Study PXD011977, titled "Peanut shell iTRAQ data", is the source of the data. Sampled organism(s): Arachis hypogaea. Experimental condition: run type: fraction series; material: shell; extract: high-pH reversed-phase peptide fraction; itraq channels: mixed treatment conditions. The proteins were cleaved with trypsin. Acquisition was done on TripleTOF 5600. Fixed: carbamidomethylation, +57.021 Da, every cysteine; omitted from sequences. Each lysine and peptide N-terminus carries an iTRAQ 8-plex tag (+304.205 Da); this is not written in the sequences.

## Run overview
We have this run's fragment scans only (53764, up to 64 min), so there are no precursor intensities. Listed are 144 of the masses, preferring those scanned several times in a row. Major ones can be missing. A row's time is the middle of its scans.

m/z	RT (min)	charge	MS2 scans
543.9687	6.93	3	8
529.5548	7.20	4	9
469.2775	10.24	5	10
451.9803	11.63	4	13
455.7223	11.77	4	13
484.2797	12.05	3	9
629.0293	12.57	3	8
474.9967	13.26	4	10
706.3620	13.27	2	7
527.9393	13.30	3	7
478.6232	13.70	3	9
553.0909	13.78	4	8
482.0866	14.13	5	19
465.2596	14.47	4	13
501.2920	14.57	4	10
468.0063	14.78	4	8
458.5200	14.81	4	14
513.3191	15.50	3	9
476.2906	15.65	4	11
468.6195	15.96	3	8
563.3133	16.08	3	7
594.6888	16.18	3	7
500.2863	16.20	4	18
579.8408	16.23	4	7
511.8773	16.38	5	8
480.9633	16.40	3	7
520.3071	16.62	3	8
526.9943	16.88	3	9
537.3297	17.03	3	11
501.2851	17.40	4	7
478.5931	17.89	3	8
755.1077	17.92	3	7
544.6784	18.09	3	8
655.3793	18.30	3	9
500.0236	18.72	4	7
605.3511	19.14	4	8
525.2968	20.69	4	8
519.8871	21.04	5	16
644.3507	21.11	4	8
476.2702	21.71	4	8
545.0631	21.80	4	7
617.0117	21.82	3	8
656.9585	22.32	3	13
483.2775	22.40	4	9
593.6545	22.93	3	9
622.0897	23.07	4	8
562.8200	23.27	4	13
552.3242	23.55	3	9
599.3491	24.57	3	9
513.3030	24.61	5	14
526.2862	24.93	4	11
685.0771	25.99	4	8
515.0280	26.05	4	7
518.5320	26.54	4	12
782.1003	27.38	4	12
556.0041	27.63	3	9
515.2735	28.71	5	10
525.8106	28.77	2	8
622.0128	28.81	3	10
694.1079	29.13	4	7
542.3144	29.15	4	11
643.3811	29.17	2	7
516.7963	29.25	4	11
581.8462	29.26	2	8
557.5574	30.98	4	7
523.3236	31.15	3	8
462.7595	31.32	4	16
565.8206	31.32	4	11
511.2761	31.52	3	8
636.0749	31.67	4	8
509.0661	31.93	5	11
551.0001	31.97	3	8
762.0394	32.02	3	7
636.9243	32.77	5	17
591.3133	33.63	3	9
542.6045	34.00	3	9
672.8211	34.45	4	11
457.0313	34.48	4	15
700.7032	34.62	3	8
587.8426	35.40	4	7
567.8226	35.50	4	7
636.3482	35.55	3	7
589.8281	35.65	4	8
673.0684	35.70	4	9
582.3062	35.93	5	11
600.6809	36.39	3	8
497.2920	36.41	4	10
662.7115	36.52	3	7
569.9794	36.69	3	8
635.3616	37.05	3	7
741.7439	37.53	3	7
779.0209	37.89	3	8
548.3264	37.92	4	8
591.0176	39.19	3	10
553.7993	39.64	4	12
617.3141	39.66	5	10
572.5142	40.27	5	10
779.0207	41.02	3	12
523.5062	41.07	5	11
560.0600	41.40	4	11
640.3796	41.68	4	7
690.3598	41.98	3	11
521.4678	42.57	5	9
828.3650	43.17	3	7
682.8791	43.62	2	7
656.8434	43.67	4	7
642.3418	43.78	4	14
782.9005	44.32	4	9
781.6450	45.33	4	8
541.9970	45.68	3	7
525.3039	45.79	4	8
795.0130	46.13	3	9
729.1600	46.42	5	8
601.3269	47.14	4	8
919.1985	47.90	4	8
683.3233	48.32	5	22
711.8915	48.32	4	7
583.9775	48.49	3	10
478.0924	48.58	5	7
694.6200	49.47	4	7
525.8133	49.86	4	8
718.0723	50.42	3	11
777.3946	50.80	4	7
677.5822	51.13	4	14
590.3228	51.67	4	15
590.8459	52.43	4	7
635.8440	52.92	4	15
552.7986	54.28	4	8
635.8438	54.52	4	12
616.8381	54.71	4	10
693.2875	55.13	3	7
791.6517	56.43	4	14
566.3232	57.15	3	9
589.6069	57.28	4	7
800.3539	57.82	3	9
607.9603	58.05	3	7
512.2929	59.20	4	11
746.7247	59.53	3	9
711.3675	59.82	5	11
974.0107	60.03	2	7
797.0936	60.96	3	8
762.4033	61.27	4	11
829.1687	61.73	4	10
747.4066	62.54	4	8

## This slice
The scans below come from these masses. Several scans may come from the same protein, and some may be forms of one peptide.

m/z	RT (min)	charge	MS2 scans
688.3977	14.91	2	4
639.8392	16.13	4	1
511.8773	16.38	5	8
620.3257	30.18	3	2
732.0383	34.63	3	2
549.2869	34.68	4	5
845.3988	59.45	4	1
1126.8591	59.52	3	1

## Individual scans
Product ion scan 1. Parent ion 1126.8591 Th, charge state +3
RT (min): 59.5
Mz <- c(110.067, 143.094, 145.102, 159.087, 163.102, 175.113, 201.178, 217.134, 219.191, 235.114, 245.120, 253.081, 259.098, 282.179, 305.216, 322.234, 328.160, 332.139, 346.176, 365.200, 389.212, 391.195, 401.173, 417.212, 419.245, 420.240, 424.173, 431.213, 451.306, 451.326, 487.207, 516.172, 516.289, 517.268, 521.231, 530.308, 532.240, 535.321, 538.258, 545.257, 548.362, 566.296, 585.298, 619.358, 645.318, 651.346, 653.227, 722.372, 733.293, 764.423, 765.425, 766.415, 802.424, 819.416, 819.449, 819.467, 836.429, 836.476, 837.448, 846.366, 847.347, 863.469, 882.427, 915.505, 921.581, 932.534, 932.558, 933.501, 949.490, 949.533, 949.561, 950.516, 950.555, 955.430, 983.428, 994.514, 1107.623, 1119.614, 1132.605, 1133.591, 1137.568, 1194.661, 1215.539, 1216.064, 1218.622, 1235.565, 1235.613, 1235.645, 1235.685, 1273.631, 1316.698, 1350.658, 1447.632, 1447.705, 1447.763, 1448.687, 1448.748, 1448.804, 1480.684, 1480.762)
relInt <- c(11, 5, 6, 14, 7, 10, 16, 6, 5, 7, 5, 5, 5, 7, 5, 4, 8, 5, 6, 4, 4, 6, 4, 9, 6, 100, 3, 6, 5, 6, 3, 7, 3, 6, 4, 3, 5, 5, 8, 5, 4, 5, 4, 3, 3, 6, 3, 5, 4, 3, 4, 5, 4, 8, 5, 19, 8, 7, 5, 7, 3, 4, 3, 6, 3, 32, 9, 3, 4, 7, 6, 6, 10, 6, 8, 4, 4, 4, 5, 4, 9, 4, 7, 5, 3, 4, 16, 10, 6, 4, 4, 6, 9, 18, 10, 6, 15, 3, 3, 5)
Top candidate: DPTFALPFWNWDHPDGMDIPAIFTDR
P(correct): 0.90
Not ruled out: none close
Source protein: Tyrosinase copper-binding domain-containing protein (Ahy_B03g063277, A0A444ZWV1)
Fragment assignments:
- 420.240: b1+
- 932.534: y8+
- 1447.705: y13+
- 1235.613: y11+
- 417.212: internal-PTFA
- 836.429: b5+
- 538.258: y4+
- 1215.539: y20++
- 949.533: b6+
- 846.366: internal-PFWNWD
- 346.176: internal-PTF
- 651.346: y5+
- 1350.658: y12+
- 915.505: y8-NH3+
- 391.195: y3+
- 545.257: internal-PFWN
- 819.449: y7+
- 305.216: whole tag
- 722.372: y6+
- 802.424: y7-NH3+
- 521.231: y4-NH3+
- 487.207: internal-WNW

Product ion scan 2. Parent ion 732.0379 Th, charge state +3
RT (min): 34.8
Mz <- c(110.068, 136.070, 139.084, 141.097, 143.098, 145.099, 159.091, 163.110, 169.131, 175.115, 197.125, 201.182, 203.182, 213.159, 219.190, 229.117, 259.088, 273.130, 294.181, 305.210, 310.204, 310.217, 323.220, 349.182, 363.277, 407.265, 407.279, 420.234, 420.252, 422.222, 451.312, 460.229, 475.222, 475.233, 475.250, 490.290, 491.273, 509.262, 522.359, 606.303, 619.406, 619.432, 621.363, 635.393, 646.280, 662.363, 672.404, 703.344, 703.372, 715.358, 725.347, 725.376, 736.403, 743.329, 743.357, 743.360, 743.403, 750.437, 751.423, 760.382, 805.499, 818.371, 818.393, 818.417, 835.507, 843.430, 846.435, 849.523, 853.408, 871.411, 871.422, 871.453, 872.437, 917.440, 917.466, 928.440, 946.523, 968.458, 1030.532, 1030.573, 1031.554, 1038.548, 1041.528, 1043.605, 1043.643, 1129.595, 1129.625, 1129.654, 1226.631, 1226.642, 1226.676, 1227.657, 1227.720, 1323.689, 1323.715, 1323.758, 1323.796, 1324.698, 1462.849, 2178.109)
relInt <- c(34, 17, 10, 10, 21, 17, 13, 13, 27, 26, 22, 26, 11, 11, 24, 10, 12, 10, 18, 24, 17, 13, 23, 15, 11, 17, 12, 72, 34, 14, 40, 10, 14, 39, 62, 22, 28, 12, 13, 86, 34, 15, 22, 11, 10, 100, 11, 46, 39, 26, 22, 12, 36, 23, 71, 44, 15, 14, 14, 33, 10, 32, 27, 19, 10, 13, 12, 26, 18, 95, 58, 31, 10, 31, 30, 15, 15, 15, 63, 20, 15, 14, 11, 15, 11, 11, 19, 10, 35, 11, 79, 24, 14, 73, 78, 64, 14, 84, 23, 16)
Top candidate: N[Deamidated]AN[Deamidated]HQPPVLVDLDWNR
P(correct): 0.99
Not ruled out: none close
Source protein: Tyrosinase copper-binding domain-containing protein (Ahy_B03g063277, A0A444ZWV1)
Fragment assignments:
- 662.363: y11++
- 606.303: b3+
- 1323.715: y11+
- 420.234: b1+
- 1030.532: y8+
- 871.422: b5+
- 703.344: y5+
- 743.360: b4+
- 475.233: y3+
- 110.068: Imm-H
- 818.371: y6+
- 917.440: y7+
- 491.273: b2+
- 175.115: y1+
- 715.358: a4+
- 305.210: whole tag
- 725.347: b4-H2O+
- 853.408: b5-H2O+
- 294.181: internal-PPV
- 407.265: internal-PPVL
- 968.458: b6+
- 159.091: Imm-W
- 843.430: y14-H2O++
- 1226.642: y10+
- 1129.595: y9+
- 460.229: internal-HQPP

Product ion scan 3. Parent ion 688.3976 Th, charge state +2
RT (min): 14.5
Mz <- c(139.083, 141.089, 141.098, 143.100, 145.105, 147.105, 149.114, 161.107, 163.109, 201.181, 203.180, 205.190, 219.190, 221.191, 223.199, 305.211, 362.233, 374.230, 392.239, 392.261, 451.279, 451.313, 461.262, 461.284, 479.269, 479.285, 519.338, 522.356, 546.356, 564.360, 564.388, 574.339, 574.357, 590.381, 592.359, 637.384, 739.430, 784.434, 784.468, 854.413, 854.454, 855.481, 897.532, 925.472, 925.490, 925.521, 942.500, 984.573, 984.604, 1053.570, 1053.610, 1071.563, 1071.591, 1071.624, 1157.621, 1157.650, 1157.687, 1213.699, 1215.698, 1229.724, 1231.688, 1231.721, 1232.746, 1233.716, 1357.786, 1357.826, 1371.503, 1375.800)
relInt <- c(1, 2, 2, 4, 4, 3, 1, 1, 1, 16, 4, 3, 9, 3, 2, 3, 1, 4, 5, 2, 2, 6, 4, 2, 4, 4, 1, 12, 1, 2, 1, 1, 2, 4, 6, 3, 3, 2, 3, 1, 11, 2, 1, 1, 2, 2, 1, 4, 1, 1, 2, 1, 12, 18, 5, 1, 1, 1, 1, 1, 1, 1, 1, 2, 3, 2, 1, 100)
Top candidate: SSLFDAK
P(correct): 0.60
Not ruled out: SSIFDAK (0.35)
These differ only by I and L, which have the same mass.
Source protein: Tyrosinase copper-binding domain-containing protein (Ahy_B03g063277, A0A444ZWV1)
Fragment assignments (best match):
- 1375.800: precursor+
- 522.356: y2+
- 854.454: b5+
- 451.313: y1+
- 592.359: b3+
- 392.239: b1+
- 479.269: b2+
- 461.262: b2-H2O+
- 984.573: y6+
- 305.211: whole tag
- 739.430: b4+
- 637.384: y3+
- 564.360: a3+
- 574.357: b3-H2O+
- 925.490: b6+
- 451.279: a2+
- 897.532: y5+

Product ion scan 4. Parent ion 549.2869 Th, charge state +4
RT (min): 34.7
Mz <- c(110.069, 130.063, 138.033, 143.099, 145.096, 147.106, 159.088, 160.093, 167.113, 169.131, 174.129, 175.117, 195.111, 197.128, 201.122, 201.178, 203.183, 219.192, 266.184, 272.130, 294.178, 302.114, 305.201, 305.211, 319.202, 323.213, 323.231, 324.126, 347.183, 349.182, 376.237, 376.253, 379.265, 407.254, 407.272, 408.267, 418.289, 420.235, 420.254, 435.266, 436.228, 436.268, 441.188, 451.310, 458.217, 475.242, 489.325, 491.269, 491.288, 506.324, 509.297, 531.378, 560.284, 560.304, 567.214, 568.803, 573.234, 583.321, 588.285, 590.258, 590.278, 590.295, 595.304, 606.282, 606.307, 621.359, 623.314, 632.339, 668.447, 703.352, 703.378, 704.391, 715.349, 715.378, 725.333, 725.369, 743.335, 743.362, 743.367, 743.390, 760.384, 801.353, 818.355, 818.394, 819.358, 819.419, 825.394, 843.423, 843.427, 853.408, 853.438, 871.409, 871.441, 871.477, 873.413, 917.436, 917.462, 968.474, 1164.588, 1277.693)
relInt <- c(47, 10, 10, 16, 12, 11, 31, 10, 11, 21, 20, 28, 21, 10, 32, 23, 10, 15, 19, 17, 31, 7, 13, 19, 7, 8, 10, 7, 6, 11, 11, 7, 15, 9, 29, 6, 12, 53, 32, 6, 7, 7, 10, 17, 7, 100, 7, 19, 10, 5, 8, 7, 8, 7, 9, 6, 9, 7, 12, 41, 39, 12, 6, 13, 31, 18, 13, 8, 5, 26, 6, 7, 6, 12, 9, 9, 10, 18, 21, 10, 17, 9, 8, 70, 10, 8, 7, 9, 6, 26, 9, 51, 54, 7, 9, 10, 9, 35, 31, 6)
Same neutral mass as scan 2, in a different charge state and at about the same time. Recurring here: that scan's b3+, b4+, b5+, b6+, y1+, y3+, y5+ and y7+.
Top candidate: N[Deamidated]AN[Deamidated]HQPPVLVDLDWNR
P(correct): 0.99
Not ruled out: none close
Source protein: Tyrosinase copper-binding domain-containing protein (Ahy_B03g063277, A0A444ZWV1)
Fragment assignments:
- 475.242: y3+
- 818.394: y6+
- 420.235: b1+
- 871.409: b5+
- 110.069: Imm-H
- 590.278: y4+
- 968.474: b6+
- 606.307: b3+
- 1164.588: b8+
- 175.117: y1+
- 853.408: b5-H2O+
- 703.352: y5+
- 305.211: whole tag
- 491.269: b2+
- 621.359: internal-PPVLVD
- 743.362: b4+
- 272.130: y2-NH3+
- 588.285: b3-H2O+
- 917.436: y7+
- 843.423: y14-H2O++
- 573.234: y4-NH3+
- 801.353: y6-NH3+
- 458.217: y3-NH3+
- 1277.693: b9+
- 843.427: a5+

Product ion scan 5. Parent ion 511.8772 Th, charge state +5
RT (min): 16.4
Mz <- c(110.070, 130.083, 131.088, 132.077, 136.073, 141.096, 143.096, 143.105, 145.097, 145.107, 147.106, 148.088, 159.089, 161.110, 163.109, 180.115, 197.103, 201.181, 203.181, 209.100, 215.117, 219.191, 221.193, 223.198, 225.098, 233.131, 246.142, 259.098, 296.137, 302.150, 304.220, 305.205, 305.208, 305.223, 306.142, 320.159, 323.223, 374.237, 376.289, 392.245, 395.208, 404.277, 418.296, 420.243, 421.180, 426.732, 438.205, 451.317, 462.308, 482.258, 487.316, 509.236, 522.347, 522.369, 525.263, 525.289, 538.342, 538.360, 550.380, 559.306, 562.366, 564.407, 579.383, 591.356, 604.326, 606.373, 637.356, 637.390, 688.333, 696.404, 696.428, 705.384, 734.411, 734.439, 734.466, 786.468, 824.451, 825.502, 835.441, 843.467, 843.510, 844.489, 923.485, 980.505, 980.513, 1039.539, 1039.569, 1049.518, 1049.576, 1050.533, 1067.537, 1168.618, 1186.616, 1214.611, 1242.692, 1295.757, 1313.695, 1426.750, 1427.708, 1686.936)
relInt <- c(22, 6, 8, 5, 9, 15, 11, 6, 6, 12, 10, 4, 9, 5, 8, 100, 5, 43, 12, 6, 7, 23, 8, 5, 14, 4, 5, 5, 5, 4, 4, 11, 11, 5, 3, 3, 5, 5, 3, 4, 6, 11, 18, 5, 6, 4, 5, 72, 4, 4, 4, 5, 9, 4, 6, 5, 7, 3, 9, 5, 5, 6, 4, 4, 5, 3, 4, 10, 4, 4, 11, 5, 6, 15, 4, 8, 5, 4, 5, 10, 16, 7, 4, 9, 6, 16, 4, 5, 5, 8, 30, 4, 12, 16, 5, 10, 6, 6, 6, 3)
Top candidate: DREFAGSFVNVSHAPN[Deamidated]AK
P(correct): 0.95
Not ruled out: none close
Source protein: Tyrosinase copper-binding domain-containing protein (Ahy_B03g063277, A0A444ZWV1)
Fragment assignments:
- 451.317: y1+
- 1067.537: b7+
- 110.070: Imm-H
- 1214.611: b8+
- 734.439: y4+
- 1186.616: a8+
- 637.390: y3+
- 522.347: y2+
- 1050.533: b7-NH3+
- 525.263: b7-H2O++
- 1427.708: b10+
- 1313.695: b9+
- 395.208: internal-VSHA
- 980.513: b6+
- 420.243: b1+
- 1049.518: b7-H2O+
- 835.441: b4-NH3+
- 705.384: b3+
- 296.137: internal-SHA
- 559.306: b2-NH3+
- 1242.692: y9+
- 392.245: a1+
- 426.732: b4++
- 923.485: b5+

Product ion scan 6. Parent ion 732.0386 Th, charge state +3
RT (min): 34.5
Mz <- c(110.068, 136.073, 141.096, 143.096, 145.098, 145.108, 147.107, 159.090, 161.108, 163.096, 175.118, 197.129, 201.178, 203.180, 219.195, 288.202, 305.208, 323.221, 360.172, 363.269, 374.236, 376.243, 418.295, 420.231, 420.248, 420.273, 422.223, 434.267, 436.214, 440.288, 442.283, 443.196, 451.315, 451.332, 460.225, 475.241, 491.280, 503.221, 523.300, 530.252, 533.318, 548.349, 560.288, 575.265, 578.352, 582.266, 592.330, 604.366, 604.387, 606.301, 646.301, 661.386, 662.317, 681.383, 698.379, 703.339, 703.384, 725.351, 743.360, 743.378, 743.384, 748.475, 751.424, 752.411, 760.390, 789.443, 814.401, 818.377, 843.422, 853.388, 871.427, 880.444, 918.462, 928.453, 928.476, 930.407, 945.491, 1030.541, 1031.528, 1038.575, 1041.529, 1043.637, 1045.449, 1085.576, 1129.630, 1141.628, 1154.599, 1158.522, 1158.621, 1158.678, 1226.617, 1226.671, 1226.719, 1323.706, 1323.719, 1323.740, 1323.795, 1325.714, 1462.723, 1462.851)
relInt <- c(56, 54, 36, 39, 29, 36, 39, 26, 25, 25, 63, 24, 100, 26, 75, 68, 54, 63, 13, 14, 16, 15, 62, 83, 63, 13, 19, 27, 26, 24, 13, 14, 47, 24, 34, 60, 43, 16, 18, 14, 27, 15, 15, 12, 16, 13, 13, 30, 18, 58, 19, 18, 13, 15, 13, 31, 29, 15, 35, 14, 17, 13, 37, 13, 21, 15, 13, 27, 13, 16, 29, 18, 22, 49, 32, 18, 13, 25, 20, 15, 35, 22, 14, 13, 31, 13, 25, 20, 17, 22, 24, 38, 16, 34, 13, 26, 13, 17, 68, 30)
Same precursor as scan 2 and at about the same time. Shared peaks include scan 2's b4+, b5+, y1+, y3+, y5+, y6+, y8+ and y11+.
Top candidate: N[Deamidated]AN[Deamidated]HQPPVLVDLDWNR
P(correct): 0.99
Not ruled out: none close
Source protein: Tyrosinase copper-binding domain-containing protein (Ahy_B03g063277, A0A444ZWV1)
Fragment assignments:
- 175.118: y1+
- 475.241: y3+
- 606.301: b3+
- 491.280: b2+
- 1226.671: y10+
- 743.360: b4+
- 1323.706: y11+
- 703.339: y5+
- 871.427: b5+
- 818.377: y6+
- 159.090: Imm-W
- 436.214: b5++
- 1030.541: y8+
- 725.351: b4-H2O+
- 843.422: y14-H2O++

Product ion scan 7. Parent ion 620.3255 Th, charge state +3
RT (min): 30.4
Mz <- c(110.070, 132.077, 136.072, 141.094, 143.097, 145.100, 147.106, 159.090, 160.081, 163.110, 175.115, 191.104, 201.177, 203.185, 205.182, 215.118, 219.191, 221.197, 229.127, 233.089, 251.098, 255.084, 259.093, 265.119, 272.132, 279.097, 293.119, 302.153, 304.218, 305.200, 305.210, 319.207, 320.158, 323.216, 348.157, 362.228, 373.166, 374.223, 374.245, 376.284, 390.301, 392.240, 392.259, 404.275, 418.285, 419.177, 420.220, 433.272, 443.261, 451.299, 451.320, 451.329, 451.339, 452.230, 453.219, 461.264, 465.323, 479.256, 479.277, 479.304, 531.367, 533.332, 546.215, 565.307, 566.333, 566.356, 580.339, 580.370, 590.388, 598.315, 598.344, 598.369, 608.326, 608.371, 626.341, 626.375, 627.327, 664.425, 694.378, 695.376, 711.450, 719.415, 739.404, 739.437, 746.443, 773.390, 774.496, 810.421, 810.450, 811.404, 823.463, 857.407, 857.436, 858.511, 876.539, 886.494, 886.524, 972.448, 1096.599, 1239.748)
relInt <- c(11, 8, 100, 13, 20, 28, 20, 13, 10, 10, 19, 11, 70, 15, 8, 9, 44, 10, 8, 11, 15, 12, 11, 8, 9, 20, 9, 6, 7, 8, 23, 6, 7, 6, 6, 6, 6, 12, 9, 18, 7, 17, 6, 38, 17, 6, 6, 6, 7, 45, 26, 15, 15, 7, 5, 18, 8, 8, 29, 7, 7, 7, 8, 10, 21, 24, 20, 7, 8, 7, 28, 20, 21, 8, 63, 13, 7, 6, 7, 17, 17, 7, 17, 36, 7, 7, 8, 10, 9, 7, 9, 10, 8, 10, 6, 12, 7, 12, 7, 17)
Top candidate: SSFLFYDEN[Deamidated]K
P(correct): 0.98
Not ruled out: none close
Source protein: Tyrosinase copper-binding domain-containing protein (Ahy_B03g063277, A0A444ZWV1)
Fragment assignments:
- 626.341: b3+
- 739.437: b4+
- 479.277: b2+
- 598.344: a3+
- 451.320: y1+
- 566.356: y2+
- 305.210: whole tag
- 608.326: b3-H2O+
- 461.264: b2-H2O+
- 695.376: y3+
- 392.240: b1+
- 886.494: b5+
- 810.421: y4+

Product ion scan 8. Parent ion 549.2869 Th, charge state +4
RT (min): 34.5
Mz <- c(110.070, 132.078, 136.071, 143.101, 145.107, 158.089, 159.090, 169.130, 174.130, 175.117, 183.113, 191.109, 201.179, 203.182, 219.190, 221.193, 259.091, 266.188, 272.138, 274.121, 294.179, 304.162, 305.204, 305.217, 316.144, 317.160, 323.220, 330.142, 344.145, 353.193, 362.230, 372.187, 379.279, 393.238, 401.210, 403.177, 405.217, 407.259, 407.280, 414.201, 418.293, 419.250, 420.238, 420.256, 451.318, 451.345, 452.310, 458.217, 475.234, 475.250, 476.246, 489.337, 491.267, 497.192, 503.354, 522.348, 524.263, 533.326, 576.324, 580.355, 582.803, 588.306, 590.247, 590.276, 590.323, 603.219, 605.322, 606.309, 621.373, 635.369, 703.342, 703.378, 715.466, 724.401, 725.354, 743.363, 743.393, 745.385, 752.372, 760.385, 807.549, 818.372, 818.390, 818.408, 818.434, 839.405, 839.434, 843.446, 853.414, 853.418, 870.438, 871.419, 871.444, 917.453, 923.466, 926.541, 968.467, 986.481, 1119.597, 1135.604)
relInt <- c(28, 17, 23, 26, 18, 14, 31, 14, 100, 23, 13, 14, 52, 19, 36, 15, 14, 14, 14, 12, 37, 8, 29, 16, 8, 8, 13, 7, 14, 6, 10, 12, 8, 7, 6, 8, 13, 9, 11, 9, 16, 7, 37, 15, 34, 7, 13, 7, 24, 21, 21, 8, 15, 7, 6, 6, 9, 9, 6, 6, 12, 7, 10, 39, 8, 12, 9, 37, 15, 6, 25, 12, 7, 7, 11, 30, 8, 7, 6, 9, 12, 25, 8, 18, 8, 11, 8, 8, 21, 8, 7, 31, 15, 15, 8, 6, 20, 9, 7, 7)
Same precursor as scan 4 and at about the same time. Shared peaks include that scan's b4+, b5+, b6+, y1+, y3+, y4+, y5+ and y7+.
Top candidate: N[Deamidated]AN[Deamidated]HQPPVLVDLDWNR
P(correct): 0.98
Not ruled out: none close
Source protein: Tyrosinase copper-binding domain-containing protein (Ahy_B03g063277, A0A444ZWV1)
Fragment assignments:
- 590.276: y4+
- 294.179: internal-PPV
- 420.238: b1+
- 606.309: b3+
- 159.090: Imm-W
- 871.419: b5+
- 743.363: b4+
- 110.070: Imm-H
- 703.342: y5+
- 818.372: y6+
- 475.234: y3+
- 175.117: y1+
- 853.414: b5-H2O+
- 968.467: b6+
- 917.453: y7+
- 344.145: internal-DLD
- 272.138: y2-NH3+
- 372.187: b4++
- 582.803: b8++
- 725.354: b4-H2O+
- 524.263: b7-H2O++
- 605.322: y10-NH3++
- 458.217: y3-NH3+

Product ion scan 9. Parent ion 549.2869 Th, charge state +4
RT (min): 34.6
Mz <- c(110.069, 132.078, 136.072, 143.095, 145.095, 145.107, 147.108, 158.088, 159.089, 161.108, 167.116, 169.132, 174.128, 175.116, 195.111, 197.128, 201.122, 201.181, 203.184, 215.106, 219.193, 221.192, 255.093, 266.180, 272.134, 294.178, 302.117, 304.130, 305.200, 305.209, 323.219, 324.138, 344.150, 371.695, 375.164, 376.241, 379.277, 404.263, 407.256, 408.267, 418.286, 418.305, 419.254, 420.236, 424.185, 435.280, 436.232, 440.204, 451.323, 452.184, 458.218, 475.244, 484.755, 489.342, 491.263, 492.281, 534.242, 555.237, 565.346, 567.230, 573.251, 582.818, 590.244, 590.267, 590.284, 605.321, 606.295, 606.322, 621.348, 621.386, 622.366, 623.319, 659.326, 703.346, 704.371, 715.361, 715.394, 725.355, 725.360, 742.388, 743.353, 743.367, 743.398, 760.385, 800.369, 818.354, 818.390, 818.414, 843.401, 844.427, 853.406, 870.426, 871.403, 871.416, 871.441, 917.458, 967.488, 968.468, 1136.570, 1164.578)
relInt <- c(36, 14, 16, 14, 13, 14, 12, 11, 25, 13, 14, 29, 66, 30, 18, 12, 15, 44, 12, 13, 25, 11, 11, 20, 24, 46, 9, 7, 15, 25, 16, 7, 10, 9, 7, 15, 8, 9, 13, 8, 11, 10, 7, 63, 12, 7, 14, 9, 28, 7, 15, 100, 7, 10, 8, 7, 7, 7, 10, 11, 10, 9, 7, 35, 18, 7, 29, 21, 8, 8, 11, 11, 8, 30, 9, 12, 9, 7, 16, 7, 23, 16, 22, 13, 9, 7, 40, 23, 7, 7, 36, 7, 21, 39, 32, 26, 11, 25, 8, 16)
Top candidate: N[Deamidated]ANHQPPVLVDLDWNR selected as M+1
P(correct): 0.65
Not ruled out: N[Deamidated]AN[Deamidated]HQPPVLVDLDWNR (0.10); N[Deamidated]ANHQ[Deamidated]PPVLVDLDWNR (0.10)
Source protein: Tyrosinase copper-binding domain-containing protein (Ahy_B03g063277, A0A444ZWV1)
Fragment assignments (best match):
- 475.244: y3+
- 420.236: b1+
- 294.178: internal-PPV
- 818.390: y6+
- 853.406: b5-NH3+
- 110.069: Imm-H
- 590.267: y4+
- 703.346: y5+
- 175.116: y1+
- 917.458: y7+
- 159.089: Imm-W
- 272.134: y2-NH3+
- 743.398: b4+ isotope
- 606.322: b3+ isotope
- 458.218: y3-NH3+
- 967.488: b6+
- 573.251: y4-NH3+
- 371.695: b4++
- 800.369: y6-H2O+
- 870.426: b5+
- 742.388: b4+
- 605.321: b3+
- 725.355: b4-NH3+

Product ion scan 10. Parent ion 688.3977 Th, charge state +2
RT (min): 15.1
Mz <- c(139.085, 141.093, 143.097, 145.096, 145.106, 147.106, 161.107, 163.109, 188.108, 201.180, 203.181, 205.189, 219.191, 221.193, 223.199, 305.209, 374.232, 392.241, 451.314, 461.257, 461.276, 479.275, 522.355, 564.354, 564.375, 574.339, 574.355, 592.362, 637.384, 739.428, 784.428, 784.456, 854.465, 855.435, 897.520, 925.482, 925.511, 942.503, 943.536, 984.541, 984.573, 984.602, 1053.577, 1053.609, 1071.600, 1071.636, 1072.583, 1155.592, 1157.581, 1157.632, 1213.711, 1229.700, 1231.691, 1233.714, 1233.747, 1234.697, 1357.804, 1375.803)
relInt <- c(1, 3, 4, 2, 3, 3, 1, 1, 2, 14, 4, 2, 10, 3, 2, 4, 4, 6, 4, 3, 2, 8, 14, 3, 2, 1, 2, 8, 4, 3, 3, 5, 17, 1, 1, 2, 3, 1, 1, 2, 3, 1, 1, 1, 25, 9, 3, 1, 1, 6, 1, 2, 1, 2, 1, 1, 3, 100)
Top candidate: SSLFDAK
P(correct): 0.60
Not ruled out: SSIFDAK (0.35)
These differ only by I and L, which have the same mass.
Source protein: Tyrosinase copper-binding domain-containing protein (Ahy_B03g063277, A0A444ZWV1)
Fragment assignments (best match):
- 1375.803: precursor+
- 854.465: b5+
- 522.355: y2+
- 479.275: b2+
- 592.362: b3+
- 392.241: b1+
- 784.456: y4+
- 451.314: y1+
- 637.384: y3+
- 739.428: b4+
- 461.257: b2-H2O+
- 984.573: y6+
- 564.375: a3+
- 925.482: b6+
- 574.355: b3-H2O+
- 897.520: y5+

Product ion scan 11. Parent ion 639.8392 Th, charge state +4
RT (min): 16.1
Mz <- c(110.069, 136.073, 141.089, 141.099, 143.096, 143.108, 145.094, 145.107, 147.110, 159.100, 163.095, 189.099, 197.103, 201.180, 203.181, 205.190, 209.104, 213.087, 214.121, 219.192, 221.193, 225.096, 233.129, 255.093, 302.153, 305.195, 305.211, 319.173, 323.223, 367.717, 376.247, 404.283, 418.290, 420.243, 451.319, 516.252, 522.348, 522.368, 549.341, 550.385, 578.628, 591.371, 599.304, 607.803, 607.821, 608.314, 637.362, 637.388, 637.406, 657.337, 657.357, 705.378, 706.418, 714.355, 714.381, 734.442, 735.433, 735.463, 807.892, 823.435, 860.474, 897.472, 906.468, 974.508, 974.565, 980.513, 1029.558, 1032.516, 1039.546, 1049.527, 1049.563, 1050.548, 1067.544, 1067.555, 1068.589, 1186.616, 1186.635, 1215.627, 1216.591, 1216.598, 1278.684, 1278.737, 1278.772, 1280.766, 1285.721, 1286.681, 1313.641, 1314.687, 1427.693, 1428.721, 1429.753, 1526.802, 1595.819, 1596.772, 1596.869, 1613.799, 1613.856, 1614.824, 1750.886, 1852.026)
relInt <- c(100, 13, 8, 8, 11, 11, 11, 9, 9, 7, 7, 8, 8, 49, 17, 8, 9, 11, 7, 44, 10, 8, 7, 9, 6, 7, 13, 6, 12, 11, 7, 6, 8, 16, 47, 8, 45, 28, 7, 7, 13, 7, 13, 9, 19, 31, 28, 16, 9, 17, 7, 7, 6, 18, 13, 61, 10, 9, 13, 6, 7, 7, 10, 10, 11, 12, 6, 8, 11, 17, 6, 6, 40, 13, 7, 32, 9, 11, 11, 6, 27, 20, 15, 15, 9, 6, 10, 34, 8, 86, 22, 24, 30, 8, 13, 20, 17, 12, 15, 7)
Top candidate: DREFAGSFVNVSHAPN[Deamidated]AK selected as M+1
P(correct): 0.85
Not ruled out: something else (0.15)
Source protein: Tyrosinase copper-binding domain-containing protein (Ahy_B03g063277, A0A444ZWV1)
Fragment assignments:
- 110.069: Imm-H
- 734.442: y4+
- 451.319: y1+
- 522.348: y2+
- 1067.544: b7+
- 1595.819: b12-H2O+
- 1526.802: b11+
- 1613.799: b12+
- 714.355: b10++
- 657.337: b9++
- 1049.527: b7-H2O+
- 637.388: y3+
- 420.243: b1+
- 1750.886: b13+
- 305.211: whole tag
- 599.304: b8-NH3++
- 980.513: b6+
- 1614.824: y13-H2O+
- 1039.546: a7+
- 367.717: y4++
- 906.468: b5-NH3+
- 607.803: b8++
- 1596.772: b12-NH3+
- 705.378: b3+
- 1029.558: y7+

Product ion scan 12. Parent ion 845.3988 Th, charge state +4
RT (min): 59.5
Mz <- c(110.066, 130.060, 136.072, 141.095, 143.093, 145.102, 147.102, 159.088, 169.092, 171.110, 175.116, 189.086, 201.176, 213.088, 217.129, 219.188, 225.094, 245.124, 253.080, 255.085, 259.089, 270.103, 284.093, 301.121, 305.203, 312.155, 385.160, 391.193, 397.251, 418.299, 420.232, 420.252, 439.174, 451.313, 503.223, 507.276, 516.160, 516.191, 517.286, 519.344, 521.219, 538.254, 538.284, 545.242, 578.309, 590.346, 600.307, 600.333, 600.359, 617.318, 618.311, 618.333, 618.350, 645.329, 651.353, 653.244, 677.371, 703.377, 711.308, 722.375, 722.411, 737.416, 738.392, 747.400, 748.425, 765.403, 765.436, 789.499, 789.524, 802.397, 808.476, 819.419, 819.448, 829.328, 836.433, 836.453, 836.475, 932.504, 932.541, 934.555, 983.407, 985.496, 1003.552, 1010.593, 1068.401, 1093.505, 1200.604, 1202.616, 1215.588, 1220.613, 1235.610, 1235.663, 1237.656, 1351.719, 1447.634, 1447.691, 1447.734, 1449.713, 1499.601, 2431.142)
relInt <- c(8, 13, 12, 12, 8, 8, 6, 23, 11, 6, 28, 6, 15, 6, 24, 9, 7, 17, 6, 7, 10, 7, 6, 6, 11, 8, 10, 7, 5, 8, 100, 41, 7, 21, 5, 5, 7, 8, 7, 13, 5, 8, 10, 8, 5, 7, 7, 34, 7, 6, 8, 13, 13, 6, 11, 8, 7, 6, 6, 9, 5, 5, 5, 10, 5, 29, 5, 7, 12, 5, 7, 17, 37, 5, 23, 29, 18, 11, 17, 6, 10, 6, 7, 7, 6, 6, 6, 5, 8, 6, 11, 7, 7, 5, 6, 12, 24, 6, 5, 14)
Same neutral mass as scan 1, in a different charge state and at about the same time. The peaks in common include that scan's b1+, y3+, y4+, y5+, y6+, y7+, y11+ and y13+.
Top candidate: DPTFALPFWNWDHPDGMDIPAIFTDR
P(correct): 0.99
Not ruled out: none close
Source protein: Tyrosinase copper-binding domain-containing protein (Ahy_B03g063277, A0A444ZWV1)
Fragment assignments:
- 420.232: b1+
- 819.448: y7+
- 600.333: b3-H2O+
- 765.403: b4+
- 836.453: b5+
- 175.116: y1+
- 618.333: b3+
- 1447.691: y13+
- 932.504: y8+
- 651.353: y5+
- 1235.610: y11+
- 747.400: b4-H2O+
- 722.375: y6+
- 618.311: y11++
- 538.254: y4+
- 391.193: y3+
- 590.346: a3+
- 517.286: b2+
- 1093.505: y18++
- 802.397: y7-NH3+

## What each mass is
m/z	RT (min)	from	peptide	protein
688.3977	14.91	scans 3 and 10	SSLFDAK (I or L uncertain)	Tyrosinase copper-binding domain-containing protein (A0A444ZWV1)
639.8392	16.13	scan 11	DREFAGSFVNVSHAPN[Deamidated]AK selected as M+1	Tyrosinase copper-binding domain-containing protein (A0A444ZWV1)
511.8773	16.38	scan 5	DREFAGSFVNVSHAPN[Deamidated]AK	Tyrosinase copper-binding domain-containing protein (A0A444ZWV1)
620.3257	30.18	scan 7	SSFLFYDEN[Deamidated]K	Tyrosinase copper-binding domain-containing protein (A0A444ZWV1)
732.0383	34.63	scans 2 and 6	N[Deamidated]AN[Deamidated]HQPPVLVDLDWNR	Tyrosinase copper-binding domain-containing protein (A0A444ZWV1)
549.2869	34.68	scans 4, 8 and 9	N[Deamidated]AN[Deamidated]HQPPVLVDLDWNR	Tyrosinase copper-binding domain-containing protein (A0A444ZWV1)
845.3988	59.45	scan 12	DPTFALPFWNWDHPDGMDIPAIFTDR	Tyrosinase copper-binding domain-containing protein (A0A444ZWV1)
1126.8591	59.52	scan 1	DPTFALPFWNWDHPDGMDIPAIFTDR	Tyrosinase copper-binding domain-containing protein (A0A444ZWV1)

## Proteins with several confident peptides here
- Scans 1, 2, 3, 4, 5, 6, 7, 8, 9, 10, 11 and 12: 5 peptides of Tyrosinase copper-binding domain-containing protein (Ahy_B03g063277, A0A444ZWV1). These scans cover residues 220-245, 247-253, 255-270, 382-391 and 507-524 of its 578 residues.